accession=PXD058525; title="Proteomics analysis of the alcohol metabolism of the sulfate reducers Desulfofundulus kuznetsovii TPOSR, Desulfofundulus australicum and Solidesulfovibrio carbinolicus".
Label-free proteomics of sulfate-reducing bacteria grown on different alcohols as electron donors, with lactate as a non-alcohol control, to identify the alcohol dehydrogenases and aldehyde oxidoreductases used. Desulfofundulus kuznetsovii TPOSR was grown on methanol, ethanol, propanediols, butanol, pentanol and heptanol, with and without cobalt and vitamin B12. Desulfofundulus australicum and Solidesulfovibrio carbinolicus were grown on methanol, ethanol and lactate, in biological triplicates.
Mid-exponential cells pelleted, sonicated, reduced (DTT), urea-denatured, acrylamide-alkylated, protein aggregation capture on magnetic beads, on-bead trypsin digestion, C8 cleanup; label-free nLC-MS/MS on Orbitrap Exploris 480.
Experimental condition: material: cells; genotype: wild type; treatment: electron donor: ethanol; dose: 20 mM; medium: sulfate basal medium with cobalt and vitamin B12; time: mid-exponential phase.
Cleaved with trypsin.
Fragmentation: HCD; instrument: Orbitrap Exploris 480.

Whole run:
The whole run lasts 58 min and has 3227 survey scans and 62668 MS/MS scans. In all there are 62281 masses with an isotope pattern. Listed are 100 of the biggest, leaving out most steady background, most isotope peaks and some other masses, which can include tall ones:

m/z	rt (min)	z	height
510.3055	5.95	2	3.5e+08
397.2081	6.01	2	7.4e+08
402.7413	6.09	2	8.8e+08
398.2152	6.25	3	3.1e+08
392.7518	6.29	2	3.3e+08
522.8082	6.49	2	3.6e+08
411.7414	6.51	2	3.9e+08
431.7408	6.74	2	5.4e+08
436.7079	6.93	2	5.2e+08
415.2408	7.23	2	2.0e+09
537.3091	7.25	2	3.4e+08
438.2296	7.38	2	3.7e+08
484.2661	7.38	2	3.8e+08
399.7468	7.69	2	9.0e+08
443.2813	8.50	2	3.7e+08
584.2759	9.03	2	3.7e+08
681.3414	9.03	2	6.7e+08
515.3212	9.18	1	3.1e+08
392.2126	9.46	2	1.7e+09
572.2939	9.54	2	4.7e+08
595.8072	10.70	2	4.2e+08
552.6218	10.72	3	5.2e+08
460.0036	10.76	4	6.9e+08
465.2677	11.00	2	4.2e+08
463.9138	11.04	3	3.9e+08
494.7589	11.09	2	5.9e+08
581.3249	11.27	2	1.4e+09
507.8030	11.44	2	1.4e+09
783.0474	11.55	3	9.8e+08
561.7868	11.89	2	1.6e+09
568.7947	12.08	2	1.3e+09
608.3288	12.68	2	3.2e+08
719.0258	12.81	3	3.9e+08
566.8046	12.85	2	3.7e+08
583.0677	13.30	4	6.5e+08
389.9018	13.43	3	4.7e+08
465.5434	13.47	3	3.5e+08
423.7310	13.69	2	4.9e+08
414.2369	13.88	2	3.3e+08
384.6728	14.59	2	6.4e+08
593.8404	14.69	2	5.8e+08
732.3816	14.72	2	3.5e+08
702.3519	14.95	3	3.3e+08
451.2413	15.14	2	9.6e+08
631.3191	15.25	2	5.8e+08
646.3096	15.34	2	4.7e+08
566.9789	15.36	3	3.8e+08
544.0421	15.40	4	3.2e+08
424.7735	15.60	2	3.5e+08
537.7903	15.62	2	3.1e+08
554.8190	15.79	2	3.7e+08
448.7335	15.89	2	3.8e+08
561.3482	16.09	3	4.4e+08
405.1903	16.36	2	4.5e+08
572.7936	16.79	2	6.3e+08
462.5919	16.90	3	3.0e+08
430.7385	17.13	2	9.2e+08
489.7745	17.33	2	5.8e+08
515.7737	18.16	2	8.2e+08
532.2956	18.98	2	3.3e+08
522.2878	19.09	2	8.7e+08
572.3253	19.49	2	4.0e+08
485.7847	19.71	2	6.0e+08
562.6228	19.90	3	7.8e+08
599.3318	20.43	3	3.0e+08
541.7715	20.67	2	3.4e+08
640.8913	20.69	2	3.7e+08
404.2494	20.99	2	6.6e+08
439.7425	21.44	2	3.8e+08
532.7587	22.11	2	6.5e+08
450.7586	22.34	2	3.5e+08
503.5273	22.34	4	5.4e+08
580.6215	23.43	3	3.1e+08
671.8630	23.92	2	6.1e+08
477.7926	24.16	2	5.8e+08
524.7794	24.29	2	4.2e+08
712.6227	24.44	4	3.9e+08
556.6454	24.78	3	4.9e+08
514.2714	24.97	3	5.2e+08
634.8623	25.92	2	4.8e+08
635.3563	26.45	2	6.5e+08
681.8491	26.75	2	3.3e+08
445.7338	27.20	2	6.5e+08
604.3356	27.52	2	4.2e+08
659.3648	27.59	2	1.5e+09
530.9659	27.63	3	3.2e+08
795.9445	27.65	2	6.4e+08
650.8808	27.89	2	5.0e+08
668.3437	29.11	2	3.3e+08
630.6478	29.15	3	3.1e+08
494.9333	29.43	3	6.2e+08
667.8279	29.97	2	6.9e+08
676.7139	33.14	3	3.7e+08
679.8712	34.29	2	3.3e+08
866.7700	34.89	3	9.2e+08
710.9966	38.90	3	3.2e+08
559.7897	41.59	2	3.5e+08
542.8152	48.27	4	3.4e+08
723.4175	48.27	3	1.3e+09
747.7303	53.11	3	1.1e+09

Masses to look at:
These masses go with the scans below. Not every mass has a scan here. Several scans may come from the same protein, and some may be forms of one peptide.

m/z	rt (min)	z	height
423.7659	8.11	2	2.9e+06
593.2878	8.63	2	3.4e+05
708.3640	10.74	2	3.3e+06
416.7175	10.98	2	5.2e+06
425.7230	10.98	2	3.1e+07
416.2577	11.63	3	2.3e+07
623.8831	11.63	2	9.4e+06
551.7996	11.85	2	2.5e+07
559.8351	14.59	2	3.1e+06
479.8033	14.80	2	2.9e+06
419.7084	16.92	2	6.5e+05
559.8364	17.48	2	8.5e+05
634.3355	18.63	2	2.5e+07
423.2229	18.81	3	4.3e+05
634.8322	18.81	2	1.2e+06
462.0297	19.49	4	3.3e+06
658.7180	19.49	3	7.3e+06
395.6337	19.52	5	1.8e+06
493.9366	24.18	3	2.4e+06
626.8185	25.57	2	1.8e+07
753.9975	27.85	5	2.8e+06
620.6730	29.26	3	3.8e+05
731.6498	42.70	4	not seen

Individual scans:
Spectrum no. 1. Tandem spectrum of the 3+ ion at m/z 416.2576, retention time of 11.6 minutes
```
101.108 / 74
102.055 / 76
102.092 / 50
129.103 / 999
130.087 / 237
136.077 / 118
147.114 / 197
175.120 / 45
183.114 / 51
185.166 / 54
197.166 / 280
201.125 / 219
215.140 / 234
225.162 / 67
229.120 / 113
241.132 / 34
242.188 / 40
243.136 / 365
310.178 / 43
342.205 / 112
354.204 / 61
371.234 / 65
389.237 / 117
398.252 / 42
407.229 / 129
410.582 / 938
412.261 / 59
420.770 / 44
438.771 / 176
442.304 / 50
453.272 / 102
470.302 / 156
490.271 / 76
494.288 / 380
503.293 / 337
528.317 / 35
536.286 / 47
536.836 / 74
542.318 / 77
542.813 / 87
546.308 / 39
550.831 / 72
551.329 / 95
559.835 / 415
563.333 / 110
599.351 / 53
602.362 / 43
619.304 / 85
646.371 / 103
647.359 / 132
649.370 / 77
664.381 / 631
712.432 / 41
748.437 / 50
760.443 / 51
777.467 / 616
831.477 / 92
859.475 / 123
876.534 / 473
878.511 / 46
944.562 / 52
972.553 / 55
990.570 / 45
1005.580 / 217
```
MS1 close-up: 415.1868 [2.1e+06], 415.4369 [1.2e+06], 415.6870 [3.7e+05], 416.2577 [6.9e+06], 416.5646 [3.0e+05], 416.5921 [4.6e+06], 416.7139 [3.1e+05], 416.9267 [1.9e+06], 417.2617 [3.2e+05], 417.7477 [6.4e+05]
Interpreted peaks: 147.11 -> y1 +K | 310.18 -> y2 +Y | 407.23 -> y3 +P | 563.33 -> y4 +R | 664.38 -> y5 +T | 777.47 -> y6 +I | 389.24 -> y6^2+ | 876.53 -> y7 +V | 438.77 -> y7^2+ | 1005.58 -> y8 +E | 503.29 -> y8^2+ | 559.84 -> y9^2+ +I | 242.19 -> b2 +KI | 371.23 -> b3 +E | 470.30 -> b4 +V | 420.77 -> b7^2+ +ITR | 550.83 -> b9^2+ +PY | 129.10 -> y1-H2O | 130.09 -> y1-NH3 | 546.31 -> y4-NH3 | 646.37 -> y5-H2O | 647.36 -> y5-NH3 | 760.44 -> y6-NH3 | 494.29 -> y8-H2O^2+ | 225.16 -> b2-NH3 | 354.20 -> b3-NH3 | 453.27 -> b4-NH3 | 412.26 -> b7-NH3^2+ | 542.32 -> b9-NH3^2+ | 101.11 -> a1 | 442.30 -> a4 | 410.58 -> precursor-NH3^3+ | 201.13 -> int EV-CO | 215.14 -> int IT | 229.12 -> int EV | 243.14 -> int IE | 342.21 -> int IEV | 102.06 -> immonium E | 136.08 -> immonium Y | 551.33 -> b9^2+ isotope
Peptide candidates:
* KIEVITRPYK (confidence 99%)
Protein: Transcriptional regulator (C3Y92_04560, A0A4V0YQJ8, Solidesulfovibrio carbinolicus)

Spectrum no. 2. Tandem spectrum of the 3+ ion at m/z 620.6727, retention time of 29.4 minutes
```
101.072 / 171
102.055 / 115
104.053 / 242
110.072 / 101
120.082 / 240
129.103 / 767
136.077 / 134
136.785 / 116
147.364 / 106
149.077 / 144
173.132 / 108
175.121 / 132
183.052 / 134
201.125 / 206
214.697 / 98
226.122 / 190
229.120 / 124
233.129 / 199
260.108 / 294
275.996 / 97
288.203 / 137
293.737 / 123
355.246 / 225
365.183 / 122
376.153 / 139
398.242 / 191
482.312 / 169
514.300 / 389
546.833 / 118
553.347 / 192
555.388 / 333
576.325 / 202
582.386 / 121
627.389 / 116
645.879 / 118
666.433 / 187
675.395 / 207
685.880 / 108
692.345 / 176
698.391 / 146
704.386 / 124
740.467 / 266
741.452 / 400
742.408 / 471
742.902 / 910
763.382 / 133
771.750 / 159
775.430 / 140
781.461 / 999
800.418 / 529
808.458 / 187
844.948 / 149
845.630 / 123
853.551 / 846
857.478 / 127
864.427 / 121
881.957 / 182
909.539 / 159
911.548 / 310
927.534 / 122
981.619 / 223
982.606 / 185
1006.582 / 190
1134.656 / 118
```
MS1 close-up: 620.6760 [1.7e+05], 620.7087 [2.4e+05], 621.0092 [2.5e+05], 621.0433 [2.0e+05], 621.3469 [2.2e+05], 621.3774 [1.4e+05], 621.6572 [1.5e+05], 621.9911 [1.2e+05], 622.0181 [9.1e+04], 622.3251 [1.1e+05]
Interpreted peaks: no assignments
Peptide candidates: unknown
Part of the spectrum fits: RVVPTIDPAGIADPVLVK [z=3] - 355.25 -> b3 | 553.35 -> b5 | 555.39 -> y5 | 666.43 -> b6 | 741.45 -> y7 | 781.46 -> b7

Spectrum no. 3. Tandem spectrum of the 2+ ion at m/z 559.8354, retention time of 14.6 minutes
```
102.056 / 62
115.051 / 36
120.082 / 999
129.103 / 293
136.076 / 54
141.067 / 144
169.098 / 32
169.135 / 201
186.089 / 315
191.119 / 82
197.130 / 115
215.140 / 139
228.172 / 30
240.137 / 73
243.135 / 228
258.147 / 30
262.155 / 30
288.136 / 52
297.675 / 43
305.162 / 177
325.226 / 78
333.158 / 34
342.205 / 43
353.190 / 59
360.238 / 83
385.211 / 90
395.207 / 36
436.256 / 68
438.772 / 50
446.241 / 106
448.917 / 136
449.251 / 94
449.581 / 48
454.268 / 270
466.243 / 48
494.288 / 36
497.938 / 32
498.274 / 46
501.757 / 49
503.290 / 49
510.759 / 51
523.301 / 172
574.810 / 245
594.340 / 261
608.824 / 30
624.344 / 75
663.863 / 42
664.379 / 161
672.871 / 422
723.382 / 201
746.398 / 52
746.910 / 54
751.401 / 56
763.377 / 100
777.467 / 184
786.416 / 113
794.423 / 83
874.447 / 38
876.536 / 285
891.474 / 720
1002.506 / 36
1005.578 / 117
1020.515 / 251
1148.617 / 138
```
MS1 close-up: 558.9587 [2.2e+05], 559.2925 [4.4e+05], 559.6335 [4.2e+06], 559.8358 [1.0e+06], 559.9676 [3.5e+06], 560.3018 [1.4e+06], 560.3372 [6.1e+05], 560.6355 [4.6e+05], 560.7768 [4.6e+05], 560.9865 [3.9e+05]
Compared with scan 1, this peptide measures about 128.09 Da lighter. Recurring here: scan 1's y5, y6, y7, y7^2+, y8 and y8^2+. Moved by the same mass: scan 1's b3 to 243.14 (b2 here), b4 to 342.21 (b3 here).
Interpreted peaks: 664.38 -> y5 | 777.47 -> y6 +I | 876.54 -> y7 +V | 438.77 -> y7^2+ | 1005.58 -> y8 +E | 503.29 -> y8^2+ | 243.14 -> b2 +IE | 342.21 -> b3 +V | 129.10 -> y1-H2O | 494.29 -> y8-H2O^2+ | 215.14 -> a2 | 102.06 -> immonium E | 136.08 -> immonium Y
Peptide candidates:
* IEVITRPYK (confidence 99%)
Protein: Transcriptional regulator (C3Y92_04560, A0A4V0YQJ8, Solidesulfovibrio carbinolicus)
Further peaks fit a co-eluting peptide: GGAFPVKEPAEAYGRK [z=3] - 115.05 -> b2 | 186.09 -> b3 | 333.16 -> b4 | 360.24 -> y3 | 523.30 -> y4 | 594.34 -> y5 | 723.38 -> y6 | 786.42 -> b8 | 794.42 -> y7 | 891.47 -> y8 | 1020.52 -> y9 | 1148.62 -> y10

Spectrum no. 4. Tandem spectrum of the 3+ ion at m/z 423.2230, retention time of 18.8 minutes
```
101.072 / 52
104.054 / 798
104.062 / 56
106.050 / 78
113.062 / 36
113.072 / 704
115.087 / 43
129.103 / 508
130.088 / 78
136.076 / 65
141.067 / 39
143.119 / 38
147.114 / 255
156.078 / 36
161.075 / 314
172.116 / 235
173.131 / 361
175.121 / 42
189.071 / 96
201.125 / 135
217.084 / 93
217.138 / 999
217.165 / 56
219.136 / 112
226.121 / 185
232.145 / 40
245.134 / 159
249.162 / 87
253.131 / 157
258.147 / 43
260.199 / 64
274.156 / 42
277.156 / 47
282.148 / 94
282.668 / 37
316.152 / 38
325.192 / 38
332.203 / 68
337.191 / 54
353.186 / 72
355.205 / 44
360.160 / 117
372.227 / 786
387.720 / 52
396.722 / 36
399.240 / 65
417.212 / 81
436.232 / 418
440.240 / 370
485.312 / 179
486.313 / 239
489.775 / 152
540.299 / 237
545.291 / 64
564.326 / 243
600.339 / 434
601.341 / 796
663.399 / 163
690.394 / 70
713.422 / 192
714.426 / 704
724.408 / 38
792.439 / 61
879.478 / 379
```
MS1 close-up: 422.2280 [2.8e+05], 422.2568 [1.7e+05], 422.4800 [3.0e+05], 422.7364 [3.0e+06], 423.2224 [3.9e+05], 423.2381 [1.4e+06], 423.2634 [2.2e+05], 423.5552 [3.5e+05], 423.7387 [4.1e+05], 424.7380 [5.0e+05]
Interpreted peaks: 175.12 -> y1 +R | 232.15 -> y2 +G | 436.23 -> y4 +GF | 564.33 -> y5 +K | 282.67 -> y5^2+ | 663.40 -> y6 +V | 332.20 -> y6^2+ | 792.44 -> y7 +E | 396.72 -> y7^2+ | 879.48 -> y8 +S | 440.24 -> y8^2+ | 489.78 -> y9^2+ +V | 540.30 -> y10^2+ +T | 189.07 -> b2 +GM | 274.16 -> y5-NH3^2+ | 387.72 -> y7-H2O^2+ | 161.08 -> a2 | 316.15 -> int VSE | 104.05 -> immonium M
Peptide candidates:
* GMTVSEVKGFGR (confidence 99%)
Protein: Transcriptional regulator (C3Y92_04560, A0A4V0YQJ8, Solidesulfovibrio carbinolicus)
Further peaks fit a co-eluting peptide: MLDLPQK [z=2] - 147.11 -> y1 | 245.13 -> b2 | 360.16 -> b3 | 372.23 -> y3 | 485.31 -> y4 | 600.34 -> y5 | 713.42 -> y6

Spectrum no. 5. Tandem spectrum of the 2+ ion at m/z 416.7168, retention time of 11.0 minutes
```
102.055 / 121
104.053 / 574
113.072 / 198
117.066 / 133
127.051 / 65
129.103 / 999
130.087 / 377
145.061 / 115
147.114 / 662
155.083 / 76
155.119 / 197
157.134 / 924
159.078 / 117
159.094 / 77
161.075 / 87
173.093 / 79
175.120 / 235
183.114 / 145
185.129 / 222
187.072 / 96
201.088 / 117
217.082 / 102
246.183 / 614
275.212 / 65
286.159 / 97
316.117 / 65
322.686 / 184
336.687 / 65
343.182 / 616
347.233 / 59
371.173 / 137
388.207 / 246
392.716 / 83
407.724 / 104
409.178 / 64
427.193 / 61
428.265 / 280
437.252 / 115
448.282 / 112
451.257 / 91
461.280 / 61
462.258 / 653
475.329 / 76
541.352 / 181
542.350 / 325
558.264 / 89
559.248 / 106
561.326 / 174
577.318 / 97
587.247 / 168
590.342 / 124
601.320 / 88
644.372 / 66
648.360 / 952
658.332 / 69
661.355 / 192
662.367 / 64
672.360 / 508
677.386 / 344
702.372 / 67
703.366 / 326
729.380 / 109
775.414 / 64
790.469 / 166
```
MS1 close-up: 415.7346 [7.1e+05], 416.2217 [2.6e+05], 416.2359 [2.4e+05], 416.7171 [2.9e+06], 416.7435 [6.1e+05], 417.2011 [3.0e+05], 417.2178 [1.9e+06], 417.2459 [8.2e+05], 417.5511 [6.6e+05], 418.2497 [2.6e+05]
Interpreted peaks: 147.11 -> y1 +K | 246.18 -> y2 +V | 462.26 -> y4 +SE | 561.33 -> y5 +V | 644.37 -> y6 +T[-18.0106] | 322.69 -> y6^2+ | 775.41 -> y7 +M | 388.21 -> y7^2+ | 371.17 -> b4 | 587.25 -> b6 +SE | 129.10 -> y1-H2O | 130.09 -> y1-NH3 | 161.08 -> a2 | 343.18 -> a4 | 102.06 -> immonium E | 104.05 -> immonium M
Peptide candidates:
* GMT[-18.0106]VSEVK (confidence 90%)
Protein: Transcriptional regulator (C3Y92_04560, A0A4V0YQJ8, Solidesulfovibrio carbinolicus)

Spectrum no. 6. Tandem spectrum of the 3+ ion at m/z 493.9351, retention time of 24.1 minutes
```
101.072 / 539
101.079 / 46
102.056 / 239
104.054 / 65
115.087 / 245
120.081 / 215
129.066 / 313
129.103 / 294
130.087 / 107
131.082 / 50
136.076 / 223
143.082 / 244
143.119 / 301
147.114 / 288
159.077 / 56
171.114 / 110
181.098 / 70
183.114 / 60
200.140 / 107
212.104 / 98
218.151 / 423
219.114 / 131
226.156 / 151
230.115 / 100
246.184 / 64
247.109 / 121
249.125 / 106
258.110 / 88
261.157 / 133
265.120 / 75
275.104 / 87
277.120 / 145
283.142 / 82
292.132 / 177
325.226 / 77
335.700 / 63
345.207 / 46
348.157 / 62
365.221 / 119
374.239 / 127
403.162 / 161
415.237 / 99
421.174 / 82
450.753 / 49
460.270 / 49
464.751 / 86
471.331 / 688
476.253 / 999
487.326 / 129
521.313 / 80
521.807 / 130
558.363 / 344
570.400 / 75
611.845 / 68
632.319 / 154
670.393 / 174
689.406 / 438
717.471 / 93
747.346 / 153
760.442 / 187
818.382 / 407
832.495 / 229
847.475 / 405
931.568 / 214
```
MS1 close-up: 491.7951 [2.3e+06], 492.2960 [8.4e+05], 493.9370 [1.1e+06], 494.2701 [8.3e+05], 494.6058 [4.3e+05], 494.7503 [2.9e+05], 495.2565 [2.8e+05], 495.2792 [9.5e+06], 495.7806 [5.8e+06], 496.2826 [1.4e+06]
Interpreted peaks: 147.11 -> y1 +K | 246.18 -> y2 +V | 471.33 -> y4 +PK | 570.40 -> y5 +V | 717.47 -> y6 +F | 832.50 -> y7 +D | 931.57 -> y8 +V | 611.85 -> y10^2+ +YQ | 129.07 -> b2 +GA | 258.11 -> b3 +E | 421.17 -> b4 +Y | 129.10 -> y1-H2O | 130.09 -> y1-NH3 | 521.31 -> y9-H2O^2+ | 521.81 -> y9-NH3^2+ | 403.16 -> b4-H2O | 101.07 -> a2 | 230.12 -> a3 | 325.23 -> int VPK | 102.06 -> immonium E | 120.08 -> immonium F | 136.08 -> immonium Y
Peptide candidates:
* GAEYQVDFVPKVK (confidence 99%)
Protein: Transcriptional regulator (C3Y92_04560, A0A4V0YQJ8, Solidesulfovibrio carbinolicus)

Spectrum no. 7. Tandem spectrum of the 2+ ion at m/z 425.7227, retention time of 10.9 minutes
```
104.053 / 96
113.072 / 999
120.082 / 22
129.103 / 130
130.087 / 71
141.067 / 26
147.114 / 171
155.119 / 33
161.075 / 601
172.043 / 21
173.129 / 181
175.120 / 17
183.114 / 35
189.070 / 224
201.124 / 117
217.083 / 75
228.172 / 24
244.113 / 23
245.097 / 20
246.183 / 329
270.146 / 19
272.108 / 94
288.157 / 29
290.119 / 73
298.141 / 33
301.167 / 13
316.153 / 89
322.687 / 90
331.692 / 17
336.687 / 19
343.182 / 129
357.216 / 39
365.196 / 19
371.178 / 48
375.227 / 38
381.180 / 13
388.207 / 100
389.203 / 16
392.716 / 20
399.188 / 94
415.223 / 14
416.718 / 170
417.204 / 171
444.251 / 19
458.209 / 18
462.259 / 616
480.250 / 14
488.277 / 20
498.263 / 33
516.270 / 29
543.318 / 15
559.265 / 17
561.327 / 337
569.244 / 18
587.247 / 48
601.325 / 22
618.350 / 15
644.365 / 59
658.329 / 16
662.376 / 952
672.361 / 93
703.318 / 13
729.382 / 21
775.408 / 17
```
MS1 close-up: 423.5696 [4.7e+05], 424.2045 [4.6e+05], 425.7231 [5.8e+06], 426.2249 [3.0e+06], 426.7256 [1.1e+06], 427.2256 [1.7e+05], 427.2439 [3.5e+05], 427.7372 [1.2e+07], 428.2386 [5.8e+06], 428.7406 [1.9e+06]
Compared with scan 5, this peptide measures about 18.01 Da heavier. Shared peaks include that scan's y1, y2, y4 and y5. Shifted by that mass, divided by the ion's charge: scan 5's y6 to 662.38, y6^2+ to 331.69.
Interpreted peaks: 147.11 -> y1 +K | 246.18 -> y2 +V | 375.23 -> y3 +E | 462.26 -> y4 +S | 561.33 -> y5 +V | 662.38 -> y6 +T | 331.69 -> y6^2+ | 189.07 -> b2 +GM | 290.12 -> b3 +T | 129.10 -> y1-H2O | 130.09 -> y1-NH3 | 228.17 -> y2-H2O | 357.22 -> y3-H2O | 444.25 -> y4-H2O | 543.32 -> y5-H2O | 644.37 -> y6-H2O | 322.69 -> y6-H2O^2+ | 775.41 -> y7-H2O | 388.21 -> y7-H2O^2+ | 272.11 -> b3-H2O | 371.18 -> b4-H2O | 458.21 -> b5-H2O | 587.25 -> b6-H2O | 161.08 -> a2 | 416.72 -> precursor-H2O^2+ | 173.13 -> int TV-CO | 183.11 -> int TV-H2O | 201.12 -> int TV | 217.08 -> int SE | 270.15 -> int TVS-H2O | 288.16 -> int TVS | 298.14 -> int VSE-H2O | 316.15 -> int VSE | 415.22 -> int VSEV | 104.05 -> immonium M
Peptide candidates:
* GMTVSEVK (confidence 99%)
Protein: Transcriptional regulator (C3Y92_04560, A0A4V0YQJ8, Solidesulfovibrio carbinolicus)

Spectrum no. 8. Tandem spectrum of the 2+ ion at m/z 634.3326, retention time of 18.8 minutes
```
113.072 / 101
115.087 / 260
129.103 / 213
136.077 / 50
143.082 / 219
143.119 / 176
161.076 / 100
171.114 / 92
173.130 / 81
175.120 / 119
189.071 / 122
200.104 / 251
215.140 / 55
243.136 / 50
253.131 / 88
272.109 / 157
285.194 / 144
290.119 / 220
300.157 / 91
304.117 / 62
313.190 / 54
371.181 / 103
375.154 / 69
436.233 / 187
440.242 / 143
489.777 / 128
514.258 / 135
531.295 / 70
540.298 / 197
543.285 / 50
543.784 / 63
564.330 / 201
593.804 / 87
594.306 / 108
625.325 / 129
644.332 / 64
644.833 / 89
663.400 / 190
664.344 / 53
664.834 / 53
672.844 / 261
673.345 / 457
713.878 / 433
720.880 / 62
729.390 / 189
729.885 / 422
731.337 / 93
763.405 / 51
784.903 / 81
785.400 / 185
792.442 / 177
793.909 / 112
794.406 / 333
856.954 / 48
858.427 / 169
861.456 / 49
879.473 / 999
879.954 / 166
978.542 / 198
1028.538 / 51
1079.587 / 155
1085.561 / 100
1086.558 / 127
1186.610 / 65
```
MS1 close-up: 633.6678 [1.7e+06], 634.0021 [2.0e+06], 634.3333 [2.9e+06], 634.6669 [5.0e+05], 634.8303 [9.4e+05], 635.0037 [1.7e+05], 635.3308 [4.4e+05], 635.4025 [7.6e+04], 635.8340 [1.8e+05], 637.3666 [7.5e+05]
The same neutral mass as scan 4, in a different charge state and at about the same time. The peaks in common include scan 4's y4, y5, y6, y7, y8, y8^2+, y9^2+ and y10^2+.
Interpreted peaks: 175.12 -> y1 +R | 436.23 -> y4 +GFG | 564.33 -> y5 +K | 663.40 -> y6 +V | 792.44 -> y7 +E | 879.47 -> y8 +S | 440.24 -> y8^2+ | 978.54 -> y9 +V | 489.78 -> y9^2+ | 1079.59 -> y10 +T | 540.30 -> y10^2+ | 189.07 -> b2 +GM | 290.12 -> b3 +T | 861.46 -> y8-H2O | 531.30 -> y10-H2O^2+ | 272.11 -> b3-H2O | 371.18 -> b4-H2O | 161.08 -> a2 | 625.33 -> precursor-H2O^2+ | 285.19 -> int VKG
Peptide candidates:
* GMTVSEVKGFGR (confidence 99%)
Protein: Transcriptional regulator (C3Y92_04560, A0A4V0YQJ8, Solidesulfovibrio carbinolicus)
Further peaks fit a co-eluting peptide: AAGLELGTTGGIKTDAHMR [z=3] - 143.08 -> b2 | 200.10 -> b3 | 313.19 -> b4 | 514.26 -> y4 | 858.43 -> y7 | 1028.54 -> y9 | 1085.56 -> y10 | 1186.61 -> y11

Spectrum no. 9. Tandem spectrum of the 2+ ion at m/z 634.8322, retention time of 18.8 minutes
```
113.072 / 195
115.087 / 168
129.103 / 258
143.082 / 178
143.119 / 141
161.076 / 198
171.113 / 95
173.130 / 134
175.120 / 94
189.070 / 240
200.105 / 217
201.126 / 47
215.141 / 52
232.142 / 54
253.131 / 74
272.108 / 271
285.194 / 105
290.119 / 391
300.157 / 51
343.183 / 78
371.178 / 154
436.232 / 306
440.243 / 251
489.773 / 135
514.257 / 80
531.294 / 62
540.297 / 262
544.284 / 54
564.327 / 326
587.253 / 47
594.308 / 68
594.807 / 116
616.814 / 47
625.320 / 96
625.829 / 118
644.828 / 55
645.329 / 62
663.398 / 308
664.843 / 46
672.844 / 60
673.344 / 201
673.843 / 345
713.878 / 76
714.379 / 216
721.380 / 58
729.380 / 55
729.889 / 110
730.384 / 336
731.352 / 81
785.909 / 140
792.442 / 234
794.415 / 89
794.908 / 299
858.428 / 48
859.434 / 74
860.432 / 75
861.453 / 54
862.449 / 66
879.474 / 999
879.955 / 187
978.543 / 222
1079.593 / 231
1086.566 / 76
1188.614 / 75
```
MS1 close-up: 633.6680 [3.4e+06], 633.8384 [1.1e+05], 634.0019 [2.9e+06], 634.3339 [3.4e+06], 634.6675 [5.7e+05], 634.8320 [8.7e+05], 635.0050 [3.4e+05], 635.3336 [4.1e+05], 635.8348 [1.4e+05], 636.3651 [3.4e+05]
Interpreted peaks: 175.12 -> y1 +R | 232.14 -> y2 +G | 436.23 -> y4 +GF | 564.33 -> y5 +K | 663.40 -> y6 +V | 792.44 -> y7 +E | 879.47 -> y8 +S | 440.24 -> y8^2+ | 978.54 -> y9 +V | 489.77 -> y9^2+ | 1079.59 -> y10 +T | 540.30 -> y10^2+ | 189.07 -> b2 +GM | 290.12 -> b3 +T | 862.45 -> y8-NH3 | 531.29 -> y10-H2O^2+ | 272.11 -> b3-H2O | 371.18 -> b4-H2O | 587.25 -> b6-H2O | 161.08 -> a2 | 625.32 -> precursor-H2O^2+ | 173.13 -> int TV-CO | 201.13 -> int TV | 285.19 -> int VKG
Peptide candidates:
* GMTVSEVKGFGR isolated at M+1 (confidence 99%)
Protein: Transcriptional regulator (C3Y92_04560, A0A4V0YQJ8, Solidesulfovibrio carbinolicus)

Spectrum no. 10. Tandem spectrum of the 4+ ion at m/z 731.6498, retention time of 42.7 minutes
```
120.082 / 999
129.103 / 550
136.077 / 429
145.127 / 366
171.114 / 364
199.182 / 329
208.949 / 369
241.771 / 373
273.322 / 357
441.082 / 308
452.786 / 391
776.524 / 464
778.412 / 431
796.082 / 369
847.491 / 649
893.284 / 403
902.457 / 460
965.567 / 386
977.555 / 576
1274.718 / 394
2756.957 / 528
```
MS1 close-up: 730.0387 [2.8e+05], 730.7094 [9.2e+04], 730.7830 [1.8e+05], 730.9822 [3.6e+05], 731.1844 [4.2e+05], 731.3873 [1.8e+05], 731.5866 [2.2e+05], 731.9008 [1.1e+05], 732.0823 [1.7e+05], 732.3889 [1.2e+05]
Interpreted peaks: no assignments
Peptide candidates: no peptide assigned

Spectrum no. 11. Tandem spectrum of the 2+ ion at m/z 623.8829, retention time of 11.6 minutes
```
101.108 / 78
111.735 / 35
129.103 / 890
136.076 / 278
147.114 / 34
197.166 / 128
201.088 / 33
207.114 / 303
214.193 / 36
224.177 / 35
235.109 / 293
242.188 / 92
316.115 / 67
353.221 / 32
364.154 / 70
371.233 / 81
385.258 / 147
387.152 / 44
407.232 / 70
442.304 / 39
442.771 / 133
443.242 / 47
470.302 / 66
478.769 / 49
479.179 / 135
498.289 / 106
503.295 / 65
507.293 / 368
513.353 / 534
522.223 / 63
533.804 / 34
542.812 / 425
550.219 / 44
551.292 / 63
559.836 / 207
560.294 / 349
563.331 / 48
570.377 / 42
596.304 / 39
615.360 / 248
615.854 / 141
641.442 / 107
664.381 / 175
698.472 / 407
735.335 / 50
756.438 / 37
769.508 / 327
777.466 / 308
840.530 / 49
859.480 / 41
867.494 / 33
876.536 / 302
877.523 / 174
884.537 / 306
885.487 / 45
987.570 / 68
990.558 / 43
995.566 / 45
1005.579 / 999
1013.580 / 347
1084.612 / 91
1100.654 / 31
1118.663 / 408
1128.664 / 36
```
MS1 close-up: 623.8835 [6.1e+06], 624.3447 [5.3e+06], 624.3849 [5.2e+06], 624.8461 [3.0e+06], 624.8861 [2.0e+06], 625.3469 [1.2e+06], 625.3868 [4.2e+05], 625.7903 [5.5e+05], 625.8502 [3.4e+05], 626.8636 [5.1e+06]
Same neutral mass as scan 1, in a different charge state and at about the same time. Shared peaks include that scan's y3, y4, y5, y6, y7, y8, y8^2+ and y9^2+.
Interpreted peaks: 147.11 -> y1 +K | 407.23 -> y3 +PY | 563.33 -> y4 +R | 664.38 -> y5 +T | 777.47 -> y6 +I | 876.54 -> y7 +V | 1005.58 -> y8 +E | 503.30 -> y8^2+ | 1118.66 -> y9 +I | 559.84 -> y9^2+ | 242.19 -> b2 +KI | 371.23 -> b3 +E | 470.30 -> b4 +V | 840.53 -> b7 +ITR | 1100.65 -> b9 +PY | 129.10 -> y1-H2O | 987.57 -> y8-H2O | 224.18 -> b2-H2O | 353.22 -> b3-H2O | 101.11 -> a1 | 214.19 -> a2 | 442.30 -> a4 | 136.08 -> immonium Y
Peptide candidates:
* KIEVITRPYK (confidence 99%)
Protein: Transcriptional regulator (C3Y92_04560, A0A4V0YQJ8, Solidesulfovibrio carbinolicus)

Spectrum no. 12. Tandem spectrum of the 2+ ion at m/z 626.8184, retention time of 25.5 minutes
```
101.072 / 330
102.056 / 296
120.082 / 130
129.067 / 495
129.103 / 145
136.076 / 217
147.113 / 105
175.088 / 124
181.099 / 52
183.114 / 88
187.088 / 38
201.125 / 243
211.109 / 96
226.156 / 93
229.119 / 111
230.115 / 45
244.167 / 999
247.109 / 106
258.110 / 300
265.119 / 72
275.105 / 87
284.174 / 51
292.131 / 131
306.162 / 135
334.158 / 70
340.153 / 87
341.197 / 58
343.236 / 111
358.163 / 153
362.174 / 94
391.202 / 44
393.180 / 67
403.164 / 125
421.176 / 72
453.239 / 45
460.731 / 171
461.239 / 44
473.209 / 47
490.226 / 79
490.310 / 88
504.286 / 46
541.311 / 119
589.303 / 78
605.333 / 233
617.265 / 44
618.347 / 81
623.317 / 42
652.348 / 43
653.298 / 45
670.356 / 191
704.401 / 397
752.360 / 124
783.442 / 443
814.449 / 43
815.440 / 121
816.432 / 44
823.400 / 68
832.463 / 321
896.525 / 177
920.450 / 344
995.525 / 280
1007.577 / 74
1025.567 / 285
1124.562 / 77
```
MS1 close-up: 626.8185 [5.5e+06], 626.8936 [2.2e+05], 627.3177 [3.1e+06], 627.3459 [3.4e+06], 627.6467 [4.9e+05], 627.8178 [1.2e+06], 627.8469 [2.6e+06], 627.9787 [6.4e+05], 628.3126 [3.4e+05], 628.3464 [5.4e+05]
Against scan 6, this peptide measures about 227.16 Da lighter. The peaks in common include that scan's b2, b3, b4 and y1. Moved by the same mass: scan 6's y4 to 244.17 (y2 here), y5 to 343.24 (y3 here), y6 to 490.31 (y4 here), y7 to 605.33 (y5 here), y8 to 704.40 (y6 here).
Interpreted peaks: 147.11 -> y1 +K | 244.17 -> y2 +P | 343.24 -> y3 +V | 490.31 -> y4 +F | 605.33 -> y5 +D | 704.40 -> y6 +V | 832.46 -> y7 +Q | 995.53 -> y8 +Y | 1124.56 -> y9 +E | 129.07 -> b2 +GA | 258.11 -> b3 +E | 421.18 -> b4 +Y | 129.10 -> y1-H2O | 226.16 -> y2-H2O | 814.45 -> y7-H2O | 815.44 -> y7-NH3 | 589.30 -> y10-H2O^2+ | 403.16 -> b4-H2O | 101.07 -> a2 | 230.12 -> a3 | 393.18 -> a4 | 292.13 -> int YQ | 362.17 -> int VDF | 391.20 -> int YQV | 461.24 -> int VDFV | 102.06 -> immonium E | 120.08 -> immonium F | 136.08 -> immonium Y
Peptide candidates:
* GAEYQVDFVPK (confidence 99%)
Protein: Transcriptional regulator (C3Y92_04560, A0A4V0YQJ8, Solidesulfovibrio carbinolicus)
Further peaks fit a co-eluting peptide: FWPAEGYQAGK [z=2] - 334.16 -> b2 | 623.32 -> y6 | 752.36 -> y7 | 823.40 -> y8 | 920.45 -> y9

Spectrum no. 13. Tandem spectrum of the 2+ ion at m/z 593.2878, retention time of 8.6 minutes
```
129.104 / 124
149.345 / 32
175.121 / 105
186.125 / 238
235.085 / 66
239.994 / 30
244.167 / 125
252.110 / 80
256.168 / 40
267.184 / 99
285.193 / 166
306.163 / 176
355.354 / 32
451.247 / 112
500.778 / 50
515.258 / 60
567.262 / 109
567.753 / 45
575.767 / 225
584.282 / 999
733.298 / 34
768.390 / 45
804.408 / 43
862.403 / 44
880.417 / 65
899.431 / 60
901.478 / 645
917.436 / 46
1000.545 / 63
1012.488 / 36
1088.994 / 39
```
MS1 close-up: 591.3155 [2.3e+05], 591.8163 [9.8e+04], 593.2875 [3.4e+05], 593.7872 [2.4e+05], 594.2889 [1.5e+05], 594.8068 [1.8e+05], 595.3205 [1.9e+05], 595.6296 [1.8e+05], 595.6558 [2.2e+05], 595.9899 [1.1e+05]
Interpreted peaks: no assignments
Peptide candidates: none found

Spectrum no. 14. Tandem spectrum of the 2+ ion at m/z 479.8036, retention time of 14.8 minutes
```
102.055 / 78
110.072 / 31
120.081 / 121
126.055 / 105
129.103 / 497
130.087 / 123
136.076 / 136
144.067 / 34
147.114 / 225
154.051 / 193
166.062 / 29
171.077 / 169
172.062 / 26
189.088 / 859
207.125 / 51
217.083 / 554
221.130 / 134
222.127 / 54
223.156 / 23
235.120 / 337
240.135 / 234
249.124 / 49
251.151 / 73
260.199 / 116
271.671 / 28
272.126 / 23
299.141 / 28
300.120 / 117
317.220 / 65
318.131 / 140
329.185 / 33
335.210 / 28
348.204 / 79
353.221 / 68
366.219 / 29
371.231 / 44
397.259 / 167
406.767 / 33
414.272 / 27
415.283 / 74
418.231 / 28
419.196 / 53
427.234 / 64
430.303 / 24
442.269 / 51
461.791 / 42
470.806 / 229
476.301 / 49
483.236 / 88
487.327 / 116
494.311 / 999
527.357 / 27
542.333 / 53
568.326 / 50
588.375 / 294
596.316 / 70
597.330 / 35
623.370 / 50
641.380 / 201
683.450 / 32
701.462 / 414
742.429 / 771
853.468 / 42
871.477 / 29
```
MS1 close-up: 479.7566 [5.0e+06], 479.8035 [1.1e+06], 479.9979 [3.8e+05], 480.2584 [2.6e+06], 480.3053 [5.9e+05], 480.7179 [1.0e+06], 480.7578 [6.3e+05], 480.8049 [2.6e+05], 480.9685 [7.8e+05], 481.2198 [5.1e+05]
Interpreted peaks: 147.11 -> y1 +K | 260.20 -> y2 +I | 317.22 -> y3 +G | 430.30 -> y4 +L | 487.33 -> y5 +G | 588.38 -> y6 +T | 701.46 -> y7 +L | 415.28 -> y8^2+ +K | 371.23 -> b3 +EKL | 129.10 -> y1-H2O | 130.09 -> y1-NH3 | 683.45 -> y7-H2O | 406.77 -> y8-NH3^2+ | 240.14 -> b2-H2O | 353.22 -> b3-H2O | 102.06 -> a1 | 329.19 -> int TGLG
Peptide candidates:
* EKLTGLGIK (confidence 99%)
Protein: Transcriptional regulator (C3Y92_04560, A0A4V0YQJ8, Solidesulfovibrio carbinolicus)
Further peaks fit a co-eluting peptide: SETFPHLK [z=2] - 217.08 -> b2 | 318.13 -> b3 | 397.26 -> y3 | 494.31 -> y4 | 641.38 -> y5 | 742.43 -> y6 | 871.48 -> y7

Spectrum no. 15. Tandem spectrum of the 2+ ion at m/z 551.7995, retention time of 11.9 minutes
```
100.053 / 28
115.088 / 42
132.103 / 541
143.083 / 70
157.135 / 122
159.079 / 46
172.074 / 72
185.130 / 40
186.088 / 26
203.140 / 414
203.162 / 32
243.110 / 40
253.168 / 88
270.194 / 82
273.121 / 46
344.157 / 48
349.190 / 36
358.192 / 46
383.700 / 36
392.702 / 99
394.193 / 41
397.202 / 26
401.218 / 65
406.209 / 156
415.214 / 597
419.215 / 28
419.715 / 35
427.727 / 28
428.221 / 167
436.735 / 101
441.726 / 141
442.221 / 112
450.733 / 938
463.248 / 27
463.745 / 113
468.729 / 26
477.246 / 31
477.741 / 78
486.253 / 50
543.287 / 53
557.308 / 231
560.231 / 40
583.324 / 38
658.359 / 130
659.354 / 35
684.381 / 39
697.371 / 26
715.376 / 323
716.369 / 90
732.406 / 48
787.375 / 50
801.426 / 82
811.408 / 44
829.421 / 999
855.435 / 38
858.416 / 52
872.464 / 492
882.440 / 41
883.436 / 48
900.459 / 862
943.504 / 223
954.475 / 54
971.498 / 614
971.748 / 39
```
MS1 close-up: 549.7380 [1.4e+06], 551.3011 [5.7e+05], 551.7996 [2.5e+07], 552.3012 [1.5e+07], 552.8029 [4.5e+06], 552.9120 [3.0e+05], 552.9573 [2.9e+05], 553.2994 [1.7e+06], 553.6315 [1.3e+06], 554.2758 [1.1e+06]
Interpreted peaks: 132.10 -> y1 +I | 203.14 -> y2 +A | 270.19 -> b2 +IR | 557.31 -> b5 +TGE | 658.36 -> b6 +T | 715.38 -> b7 +G | 358.19 -> b7^2+ | 829.42 -> b8 +N | 415.21 -> b8^2+ | 900.46 -> b9 +A | 450.73 -> b9^2+ | 971.50 -> b10 +A | 486.25 -> b10^2+ | 185.13 -> y2-H2O | 428.22 -> y5-NH3 | 253.17 -> b2-NH3 | 697.37 -> b7-H2O | 349.19 -> b7-H2O^2+ | 811.41 -> b8-H2O | 406.21 -> b8-H2O^2+ | 882.44 -> b9-H2O | 883.44 -> b9-NH3 | 441.73 -> b9-H2O^2+ | 442.22 -> b9-NH3^2+ | 954.48 -> b10-NH3 | 477.25 -> b10-H2O^2+ | 477.74 -> b10-NH3^2+ | 801.43 -> a8 | 872.46 -> a9 | 943.50 -> a10 | 543.29 -> precursor-NH3^2+ | 115.09 -> int AA-CO | 143.08 -> int AA | 159.08 -> int TG | 172.07 -> int GN | 186.09 -> int NA | 243.11 -> int GNA | 273.12 -> int TGN | 344.16 -> int TGNA
Peptide candidates:
* IRTGETGNAAI (confidence 99%)
Protein: Transcriptional regulator (C3Y92_04560, A0A4V0YQJ8, Solidesulfovibrio carbinolicus)

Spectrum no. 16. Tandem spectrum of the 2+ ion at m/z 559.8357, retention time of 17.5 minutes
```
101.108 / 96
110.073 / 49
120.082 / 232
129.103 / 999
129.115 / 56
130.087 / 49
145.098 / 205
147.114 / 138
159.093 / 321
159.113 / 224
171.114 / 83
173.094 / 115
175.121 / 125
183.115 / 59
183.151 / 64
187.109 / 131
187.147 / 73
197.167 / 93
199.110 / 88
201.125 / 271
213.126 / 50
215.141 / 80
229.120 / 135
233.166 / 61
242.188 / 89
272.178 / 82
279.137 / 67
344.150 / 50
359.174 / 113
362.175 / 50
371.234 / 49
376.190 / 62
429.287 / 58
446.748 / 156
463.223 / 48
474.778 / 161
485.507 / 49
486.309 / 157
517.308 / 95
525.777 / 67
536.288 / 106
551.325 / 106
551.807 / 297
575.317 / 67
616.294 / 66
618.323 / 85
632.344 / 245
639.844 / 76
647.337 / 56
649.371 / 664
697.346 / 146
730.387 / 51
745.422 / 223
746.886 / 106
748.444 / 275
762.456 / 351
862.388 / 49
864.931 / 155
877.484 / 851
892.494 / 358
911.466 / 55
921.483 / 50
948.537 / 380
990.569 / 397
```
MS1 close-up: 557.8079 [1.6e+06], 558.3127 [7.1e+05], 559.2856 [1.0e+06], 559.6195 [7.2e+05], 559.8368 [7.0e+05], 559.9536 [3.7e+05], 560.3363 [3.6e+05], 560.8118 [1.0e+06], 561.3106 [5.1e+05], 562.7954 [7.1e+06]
Against scan 1, the neutral mass is about 128.09 Da lighter. Recurring here: scan 1's b2 and b3. Moved by the same mass: that scan's y3 to 279.14 (y2 here), y5 to 536.29 (y4 here), y6 to 649.37 (y5 here), y7 to 748.44 (y6 here), y8 to 877.48 (y7 here).
Interpreted peaks: 279.14 -> y2 +PY | 536.29 -> y4 +TR | 649.37 -> y5 +I | 748.44 -> y6 +V | 877.48 -> y7 +E | 990.57 -> y8 +I | 242.19 -> b2 +KI | 371.23 -> b3 +E | 632.34 -> y5-NH3 | 101.11 -> a1 | 551.33 -> precursor-NH3^2+ | 129.12 -> immonium R
Peptide candidates:
* KIEVITRPY (confidence 99%)
Protein: Transcriptional regulator (C3Y92_04560, A0A4V0YQJ8, Solidesulfovibrio carbinolicus)

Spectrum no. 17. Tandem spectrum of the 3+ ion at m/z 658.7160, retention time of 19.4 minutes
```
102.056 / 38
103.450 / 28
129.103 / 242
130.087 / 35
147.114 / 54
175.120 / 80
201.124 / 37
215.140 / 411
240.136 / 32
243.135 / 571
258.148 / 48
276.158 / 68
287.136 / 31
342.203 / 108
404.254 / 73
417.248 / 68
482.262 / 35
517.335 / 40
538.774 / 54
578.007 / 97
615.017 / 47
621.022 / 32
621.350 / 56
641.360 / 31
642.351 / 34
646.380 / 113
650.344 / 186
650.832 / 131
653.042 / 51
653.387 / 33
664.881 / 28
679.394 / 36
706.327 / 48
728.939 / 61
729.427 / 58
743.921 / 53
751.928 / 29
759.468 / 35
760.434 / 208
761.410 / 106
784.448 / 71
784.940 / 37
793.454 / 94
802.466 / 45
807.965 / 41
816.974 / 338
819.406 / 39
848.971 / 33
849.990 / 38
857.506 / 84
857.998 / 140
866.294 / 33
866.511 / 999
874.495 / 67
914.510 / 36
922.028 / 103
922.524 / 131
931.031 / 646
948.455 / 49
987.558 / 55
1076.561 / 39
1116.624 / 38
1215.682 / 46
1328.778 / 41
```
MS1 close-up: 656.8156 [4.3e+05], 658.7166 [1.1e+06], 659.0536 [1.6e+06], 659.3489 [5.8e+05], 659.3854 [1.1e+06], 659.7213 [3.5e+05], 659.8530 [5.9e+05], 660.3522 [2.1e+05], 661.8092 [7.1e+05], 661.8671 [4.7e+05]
Against scan 3, the neutral mass is about 855.47 Da heavier. The peaks in common include scan 3's b2 and b3. Moved by the same mass, divided by the ion's charge: scan 3's y7^2+ to 866.51 (y14^2+ here), y8^2+ to 931.03 (y15^2+ here).
Interpreted peaks: 147.11 -> y1 +K | 276.16 -> y2 +E | 404.25 -> y3 +K | 517.34 -> y4 +I | 646.38 -> y5 +E | 761.41 -> y6 +D | 874.50 -> y7 +L | 760.43 -> y12^2+ | 816.97 -> y13^2+ +I | 866.51 -> y14^2+ +V | 578.01 -> y14^3+ | 931.03 -> y15^2+ +E | 621.02 -> y15^3+ | 243.14 -> b2 +IE | 342.20 -> b3 +V | 1328.78 -> b11 | 664.88 -> b11^2+ | 849.99 -> b14^2+ +EIK | 914.51 -> b15^2+ +E | 129.10 -> y1-H2O | 130.09 -> y1-NH3 | 258.15 -> y2-H2O | 751.93 -> y12-NH3^2+ | 807.97 -> y13-H2O^2+ | 857.51 -> y14-H2O^2+ | 858.00 -> y14-NH3^2+ | 922.03 -> y15-H2O^2+ | 922.52 -> y15-NH3^2+ | 215.14 -> a2 | 653.04 -> precursor-NH3^3+ | 102.06 -> immonium E
Peptide candidates:
* IEVITRPYKLDEIKEK (confidence 99%)
Protein: Transcriptional regulator (C3Y92_04560, A0A4V0YQJ8, Solidesulfovibrio carbinolicus)

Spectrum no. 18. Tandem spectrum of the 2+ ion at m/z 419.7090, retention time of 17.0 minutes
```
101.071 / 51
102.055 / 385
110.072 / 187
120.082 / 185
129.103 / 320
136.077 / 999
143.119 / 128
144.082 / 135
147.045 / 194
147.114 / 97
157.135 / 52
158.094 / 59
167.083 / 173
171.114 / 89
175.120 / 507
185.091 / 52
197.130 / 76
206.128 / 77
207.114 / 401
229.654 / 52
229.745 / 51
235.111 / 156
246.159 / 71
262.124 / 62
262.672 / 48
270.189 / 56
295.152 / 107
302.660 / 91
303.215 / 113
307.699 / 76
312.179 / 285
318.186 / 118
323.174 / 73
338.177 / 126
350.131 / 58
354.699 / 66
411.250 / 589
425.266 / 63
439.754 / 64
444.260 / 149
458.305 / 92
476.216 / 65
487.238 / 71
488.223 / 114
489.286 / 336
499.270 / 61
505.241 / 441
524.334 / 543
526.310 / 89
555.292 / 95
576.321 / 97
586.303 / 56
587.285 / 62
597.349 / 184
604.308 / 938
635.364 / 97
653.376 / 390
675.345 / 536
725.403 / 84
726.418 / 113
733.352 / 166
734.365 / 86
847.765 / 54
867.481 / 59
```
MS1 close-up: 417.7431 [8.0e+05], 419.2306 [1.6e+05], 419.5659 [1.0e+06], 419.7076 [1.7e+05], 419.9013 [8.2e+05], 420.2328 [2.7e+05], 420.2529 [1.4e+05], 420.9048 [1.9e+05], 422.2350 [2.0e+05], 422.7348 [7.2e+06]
Interpreted peaks: 175.12 -> y1 +R | 489.29 -> y5 | 604.31 -> y6 +D | 302.66 -> y6^2+ | 675.35 -> y7 +A | 338.18 -> y7^2+ | 235.11 -> b2 +YA | 350.13 -> b3 +D | 158.09 -> y1-NH3 | 586.30 -> y6-H2O | 587.29 -> y6-NH3 | 207.11 -> a2 | 136.08 -> immonium Y
Peptide candidates:
* YADTGGVR (confidence 35%)
Protein: Nitrogenase iron protein (nifH, A0A4P6HK53, Solidesulfovibrio carbinolicus), if the peptide is right
Further peaks fit a co-eluting peptide: KGGFDVEIVHR [z=3] - 312.18 -> y2 | 411.25 -> y3 | 505.24 -> b5 | 524.33 -> y4 | 653.38 -> y5 | 733.35 -> b7

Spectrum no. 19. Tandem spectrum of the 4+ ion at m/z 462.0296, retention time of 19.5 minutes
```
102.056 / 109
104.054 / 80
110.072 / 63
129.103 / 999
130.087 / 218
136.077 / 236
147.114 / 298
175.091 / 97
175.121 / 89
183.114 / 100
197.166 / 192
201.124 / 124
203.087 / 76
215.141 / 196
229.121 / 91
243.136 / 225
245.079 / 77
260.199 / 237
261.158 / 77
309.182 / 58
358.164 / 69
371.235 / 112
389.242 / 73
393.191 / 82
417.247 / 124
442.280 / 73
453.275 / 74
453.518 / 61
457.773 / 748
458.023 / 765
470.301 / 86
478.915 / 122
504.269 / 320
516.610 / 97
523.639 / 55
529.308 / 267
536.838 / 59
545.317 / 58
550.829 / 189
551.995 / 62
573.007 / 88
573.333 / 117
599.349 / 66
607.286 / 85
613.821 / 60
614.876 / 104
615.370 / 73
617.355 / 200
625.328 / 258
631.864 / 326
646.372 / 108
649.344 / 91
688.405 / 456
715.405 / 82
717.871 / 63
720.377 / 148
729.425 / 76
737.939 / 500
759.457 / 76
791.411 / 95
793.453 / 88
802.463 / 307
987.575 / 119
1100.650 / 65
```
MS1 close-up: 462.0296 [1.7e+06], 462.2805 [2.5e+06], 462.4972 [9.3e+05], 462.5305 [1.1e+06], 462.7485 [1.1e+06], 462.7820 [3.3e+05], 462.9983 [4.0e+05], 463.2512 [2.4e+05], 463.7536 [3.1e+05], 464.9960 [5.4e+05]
Against scan 11, the neutral mass is about 598.34 Da heavier. Recurring here: that scan's b3, b4, b9 and y1. Moved by the same mass, divided by the ion's charge: that scan's y8^2+ to 802.46 (y13^2+ here).
Interpreted peaks: 147.11 -> y1 +K | 260.20 -> y2 +I | 389.24 -> y3 +E | 504.27 -> y4 +D | 617.36 -> y5 +L | 309.18 -> y5^2+ | 631.86 -> y10^2+ | 688.41 -> y11^2+ +I | 737.94 -> y12^2+ +V | 802.46 -> y13^2+ +E | 573.01 -> y14^3+ +I | 371.24 -> b3 +KIE | 470.30 -> b4 +V | 1100.65 -> b9 | 550.83 -> b9^2+ | 614.88 -> b10^2+ +K | 793.45 -> b13^2+ +LDE | 529.31 -> b13^3+ | 129.10 -> y1-H2O | 130.09 -> y1-NH3 | 599.35 -> y5-H2O | 729.43 -> y12-NH3^2+ | 453.28 -> b4-NH3 | 457.77 -> precursor-NH3^4+ | 201.12 -> int EV-CO | 215.14 -> int IT | 229.12 -> int EV | 243.14 -> int IE | 245.08 -> int DE | 358.16 -> int LDE | 102.06 -> immonium E | 136.08 -> immonium Y | 458.02 -> precursor-NH3^4+ isotope
Peptide candidates:
* KIEVITRPYKLDEIK (confidence 99%)
Protein: Transcriptional regulator (C3Y92_04560, A0A4V0YQJ8, Solidesulfovibrio carbinolicus)

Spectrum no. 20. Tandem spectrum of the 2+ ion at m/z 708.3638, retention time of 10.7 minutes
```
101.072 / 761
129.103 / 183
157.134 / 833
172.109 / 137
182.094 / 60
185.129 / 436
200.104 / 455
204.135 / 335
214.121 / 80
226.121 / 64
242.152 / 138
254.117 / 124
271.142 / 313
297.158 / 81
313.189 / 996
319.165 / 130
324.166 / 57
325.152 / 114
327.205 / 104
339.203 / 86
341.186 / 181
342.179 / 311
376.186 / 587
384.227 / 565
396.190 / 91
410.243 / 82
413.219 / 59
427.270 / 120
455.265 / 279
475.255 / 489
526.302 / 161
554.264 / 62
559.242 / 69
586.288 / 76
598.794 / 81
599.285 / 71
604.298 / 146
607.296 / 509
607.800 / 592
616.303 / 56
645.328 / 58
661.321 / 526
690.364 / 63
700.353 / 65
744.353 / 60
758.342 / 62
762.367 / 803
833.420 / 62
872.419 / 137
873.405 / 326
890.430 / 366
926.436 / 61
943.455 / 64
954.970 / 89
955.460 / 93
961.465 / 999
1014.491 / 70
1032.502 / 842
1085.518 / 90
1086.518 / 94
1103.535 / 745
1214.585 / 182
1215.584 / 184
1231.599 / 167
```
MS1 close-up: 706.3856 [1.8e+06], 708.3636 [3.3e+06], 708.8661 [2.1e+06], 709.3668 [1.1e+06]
Interpreted peaks: 204.14 -> y2 +GK | 319.17 -> y3 +D | 376.19 -> y4 +G | 475.26 -> y5 +V | 604.30 -> y6 +E | 661.32 -> y7 +G | 762.37 -> y8 +T | 890.43 -> y9 +Q | 961.47 -> y10 +A | 1032.50 -> y11 +A | 1103.54 -> y12 +A | 1231.60 -> y13 +Q | 616.30 -> y13^2+ | 185.13 -> b2 +AI | 313.19 -> b3 +Q | 384.23 -> b4 +A | 455.27 -> b5 +A | 526.30 -> b6 +A | 129.10 -> y1-H2O | 586.29 -> y6-H2O | 744.35 -> y8-H2O | 872.42 -> y9-H2O | 873.41 -> y9-NH3 | 943.46 -> y10-H2O | 1014.49 -> y11-H2O | 1086.52 -> y12-NH3 | 607.30 -> y13-H2O^2+ | 157.13 -> a2 | 427.27 -> a5 | 172.11 -> int QA-CO | 200.10 -> int QA | 214.12 -> int AAA | 242.15 -> int IQ | 271.14 -> int QAA | 342.18 -> int QAAA | 101.07 -> immonium Q | 607.80 -> y13-H2O^2+ isotope
Peptide candidates:
* AIQAAAQTGEVGDGK (confidence 99%)
Protein: Transcriptional regulator (C3Y92_04560, A0A4V0YQJ8, Solidesulfovibrio carbinolicus)

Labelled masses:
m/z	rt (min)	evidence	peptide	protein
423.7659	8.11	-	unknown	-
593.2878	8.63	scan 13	unknown	-
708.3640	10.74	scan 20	AIQAAAQTGEVGDGK	Transcriptional regulator (A0A4V0YQJ8)
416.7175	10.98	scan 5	GMT[-18.0106]VSEVK	Transcriptional regulator (A0A4V0YQJ8)
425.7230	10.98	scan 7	GMTVSEVK	Transcriptional regulator (A0A4V0YQJ8)
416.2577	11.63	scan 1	KIEVITRPYK	Transcriptional regulator (A0A4V0YQJ8)
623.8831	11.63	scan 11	KIEVITRPYK	Transcriptional regulator (A0A4V0YQJ8)
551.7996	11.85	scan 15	IRTGETGNAAI	Transcriptional regulator (A0A4V0YQJ8)
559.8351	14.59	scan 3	IEVITRPYK	Transcriptional regulator (A0A4V0YQJ8)
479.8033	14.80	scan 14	EKLTGLGIK	Transcriptional regulator (A0A4V0YQJ8)
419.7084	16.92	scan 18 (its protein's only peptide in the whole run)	YADTGGVR (only a guess)	nifH, if the peptide is right (rests on one peptide)
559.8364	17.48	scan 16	KIEVITRPY	Transcriptional regulator (A0A4V0YQJ8)
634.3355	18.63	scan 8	GMTVSEVKGFGR	Transcriptional regulator (A0A4V0YQJ8)
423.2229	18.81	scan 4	GMTVSEVKGFGR	Transcriptional regulator (A0A4V0YQJ8)
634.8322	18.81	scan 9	GMTVSEVKGFGR isolated at M+1	Transcriptional regulator (A0A4V0YQJ8)
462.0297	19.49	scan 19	KIEVITRPYKLDEIK	Transcriptional regulator (A0A4V0YQJ8)
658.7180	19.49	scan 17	IEVITRPYKLDEIKEK	Transcriptional regulator (A0A4V0YQJ8)
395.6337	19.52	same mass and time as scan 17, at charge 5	IEVITRPYKLDEIKEK	Transcriptional regulator (A0A4V0YQJ8)
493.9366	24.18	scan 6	GAEYQVDFVPKVK	Transcriptional regulator (A0A4V0YQJ8)
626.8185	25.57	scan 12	GAEYQVDFVPK	Transcriptional regulator (A0A4V0YQJ8)
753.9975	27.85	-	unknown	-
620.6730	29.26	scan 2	unknown	-
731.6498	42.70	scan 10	unknown	-

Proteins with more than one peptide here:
- Scans 1, 3, 4, 5, 6, 7, 8, 9, 11, 12, 14, 15, 16, 17, 19 and 20: 12 peptides of Transcriptional regulator (C3Y92_04560, A0A4V0YQJ8, Solidesulfovibrio carbinolicus). These scans cover residues 3-38, 48-60, 76-90 and 102-112 of its 112 residues.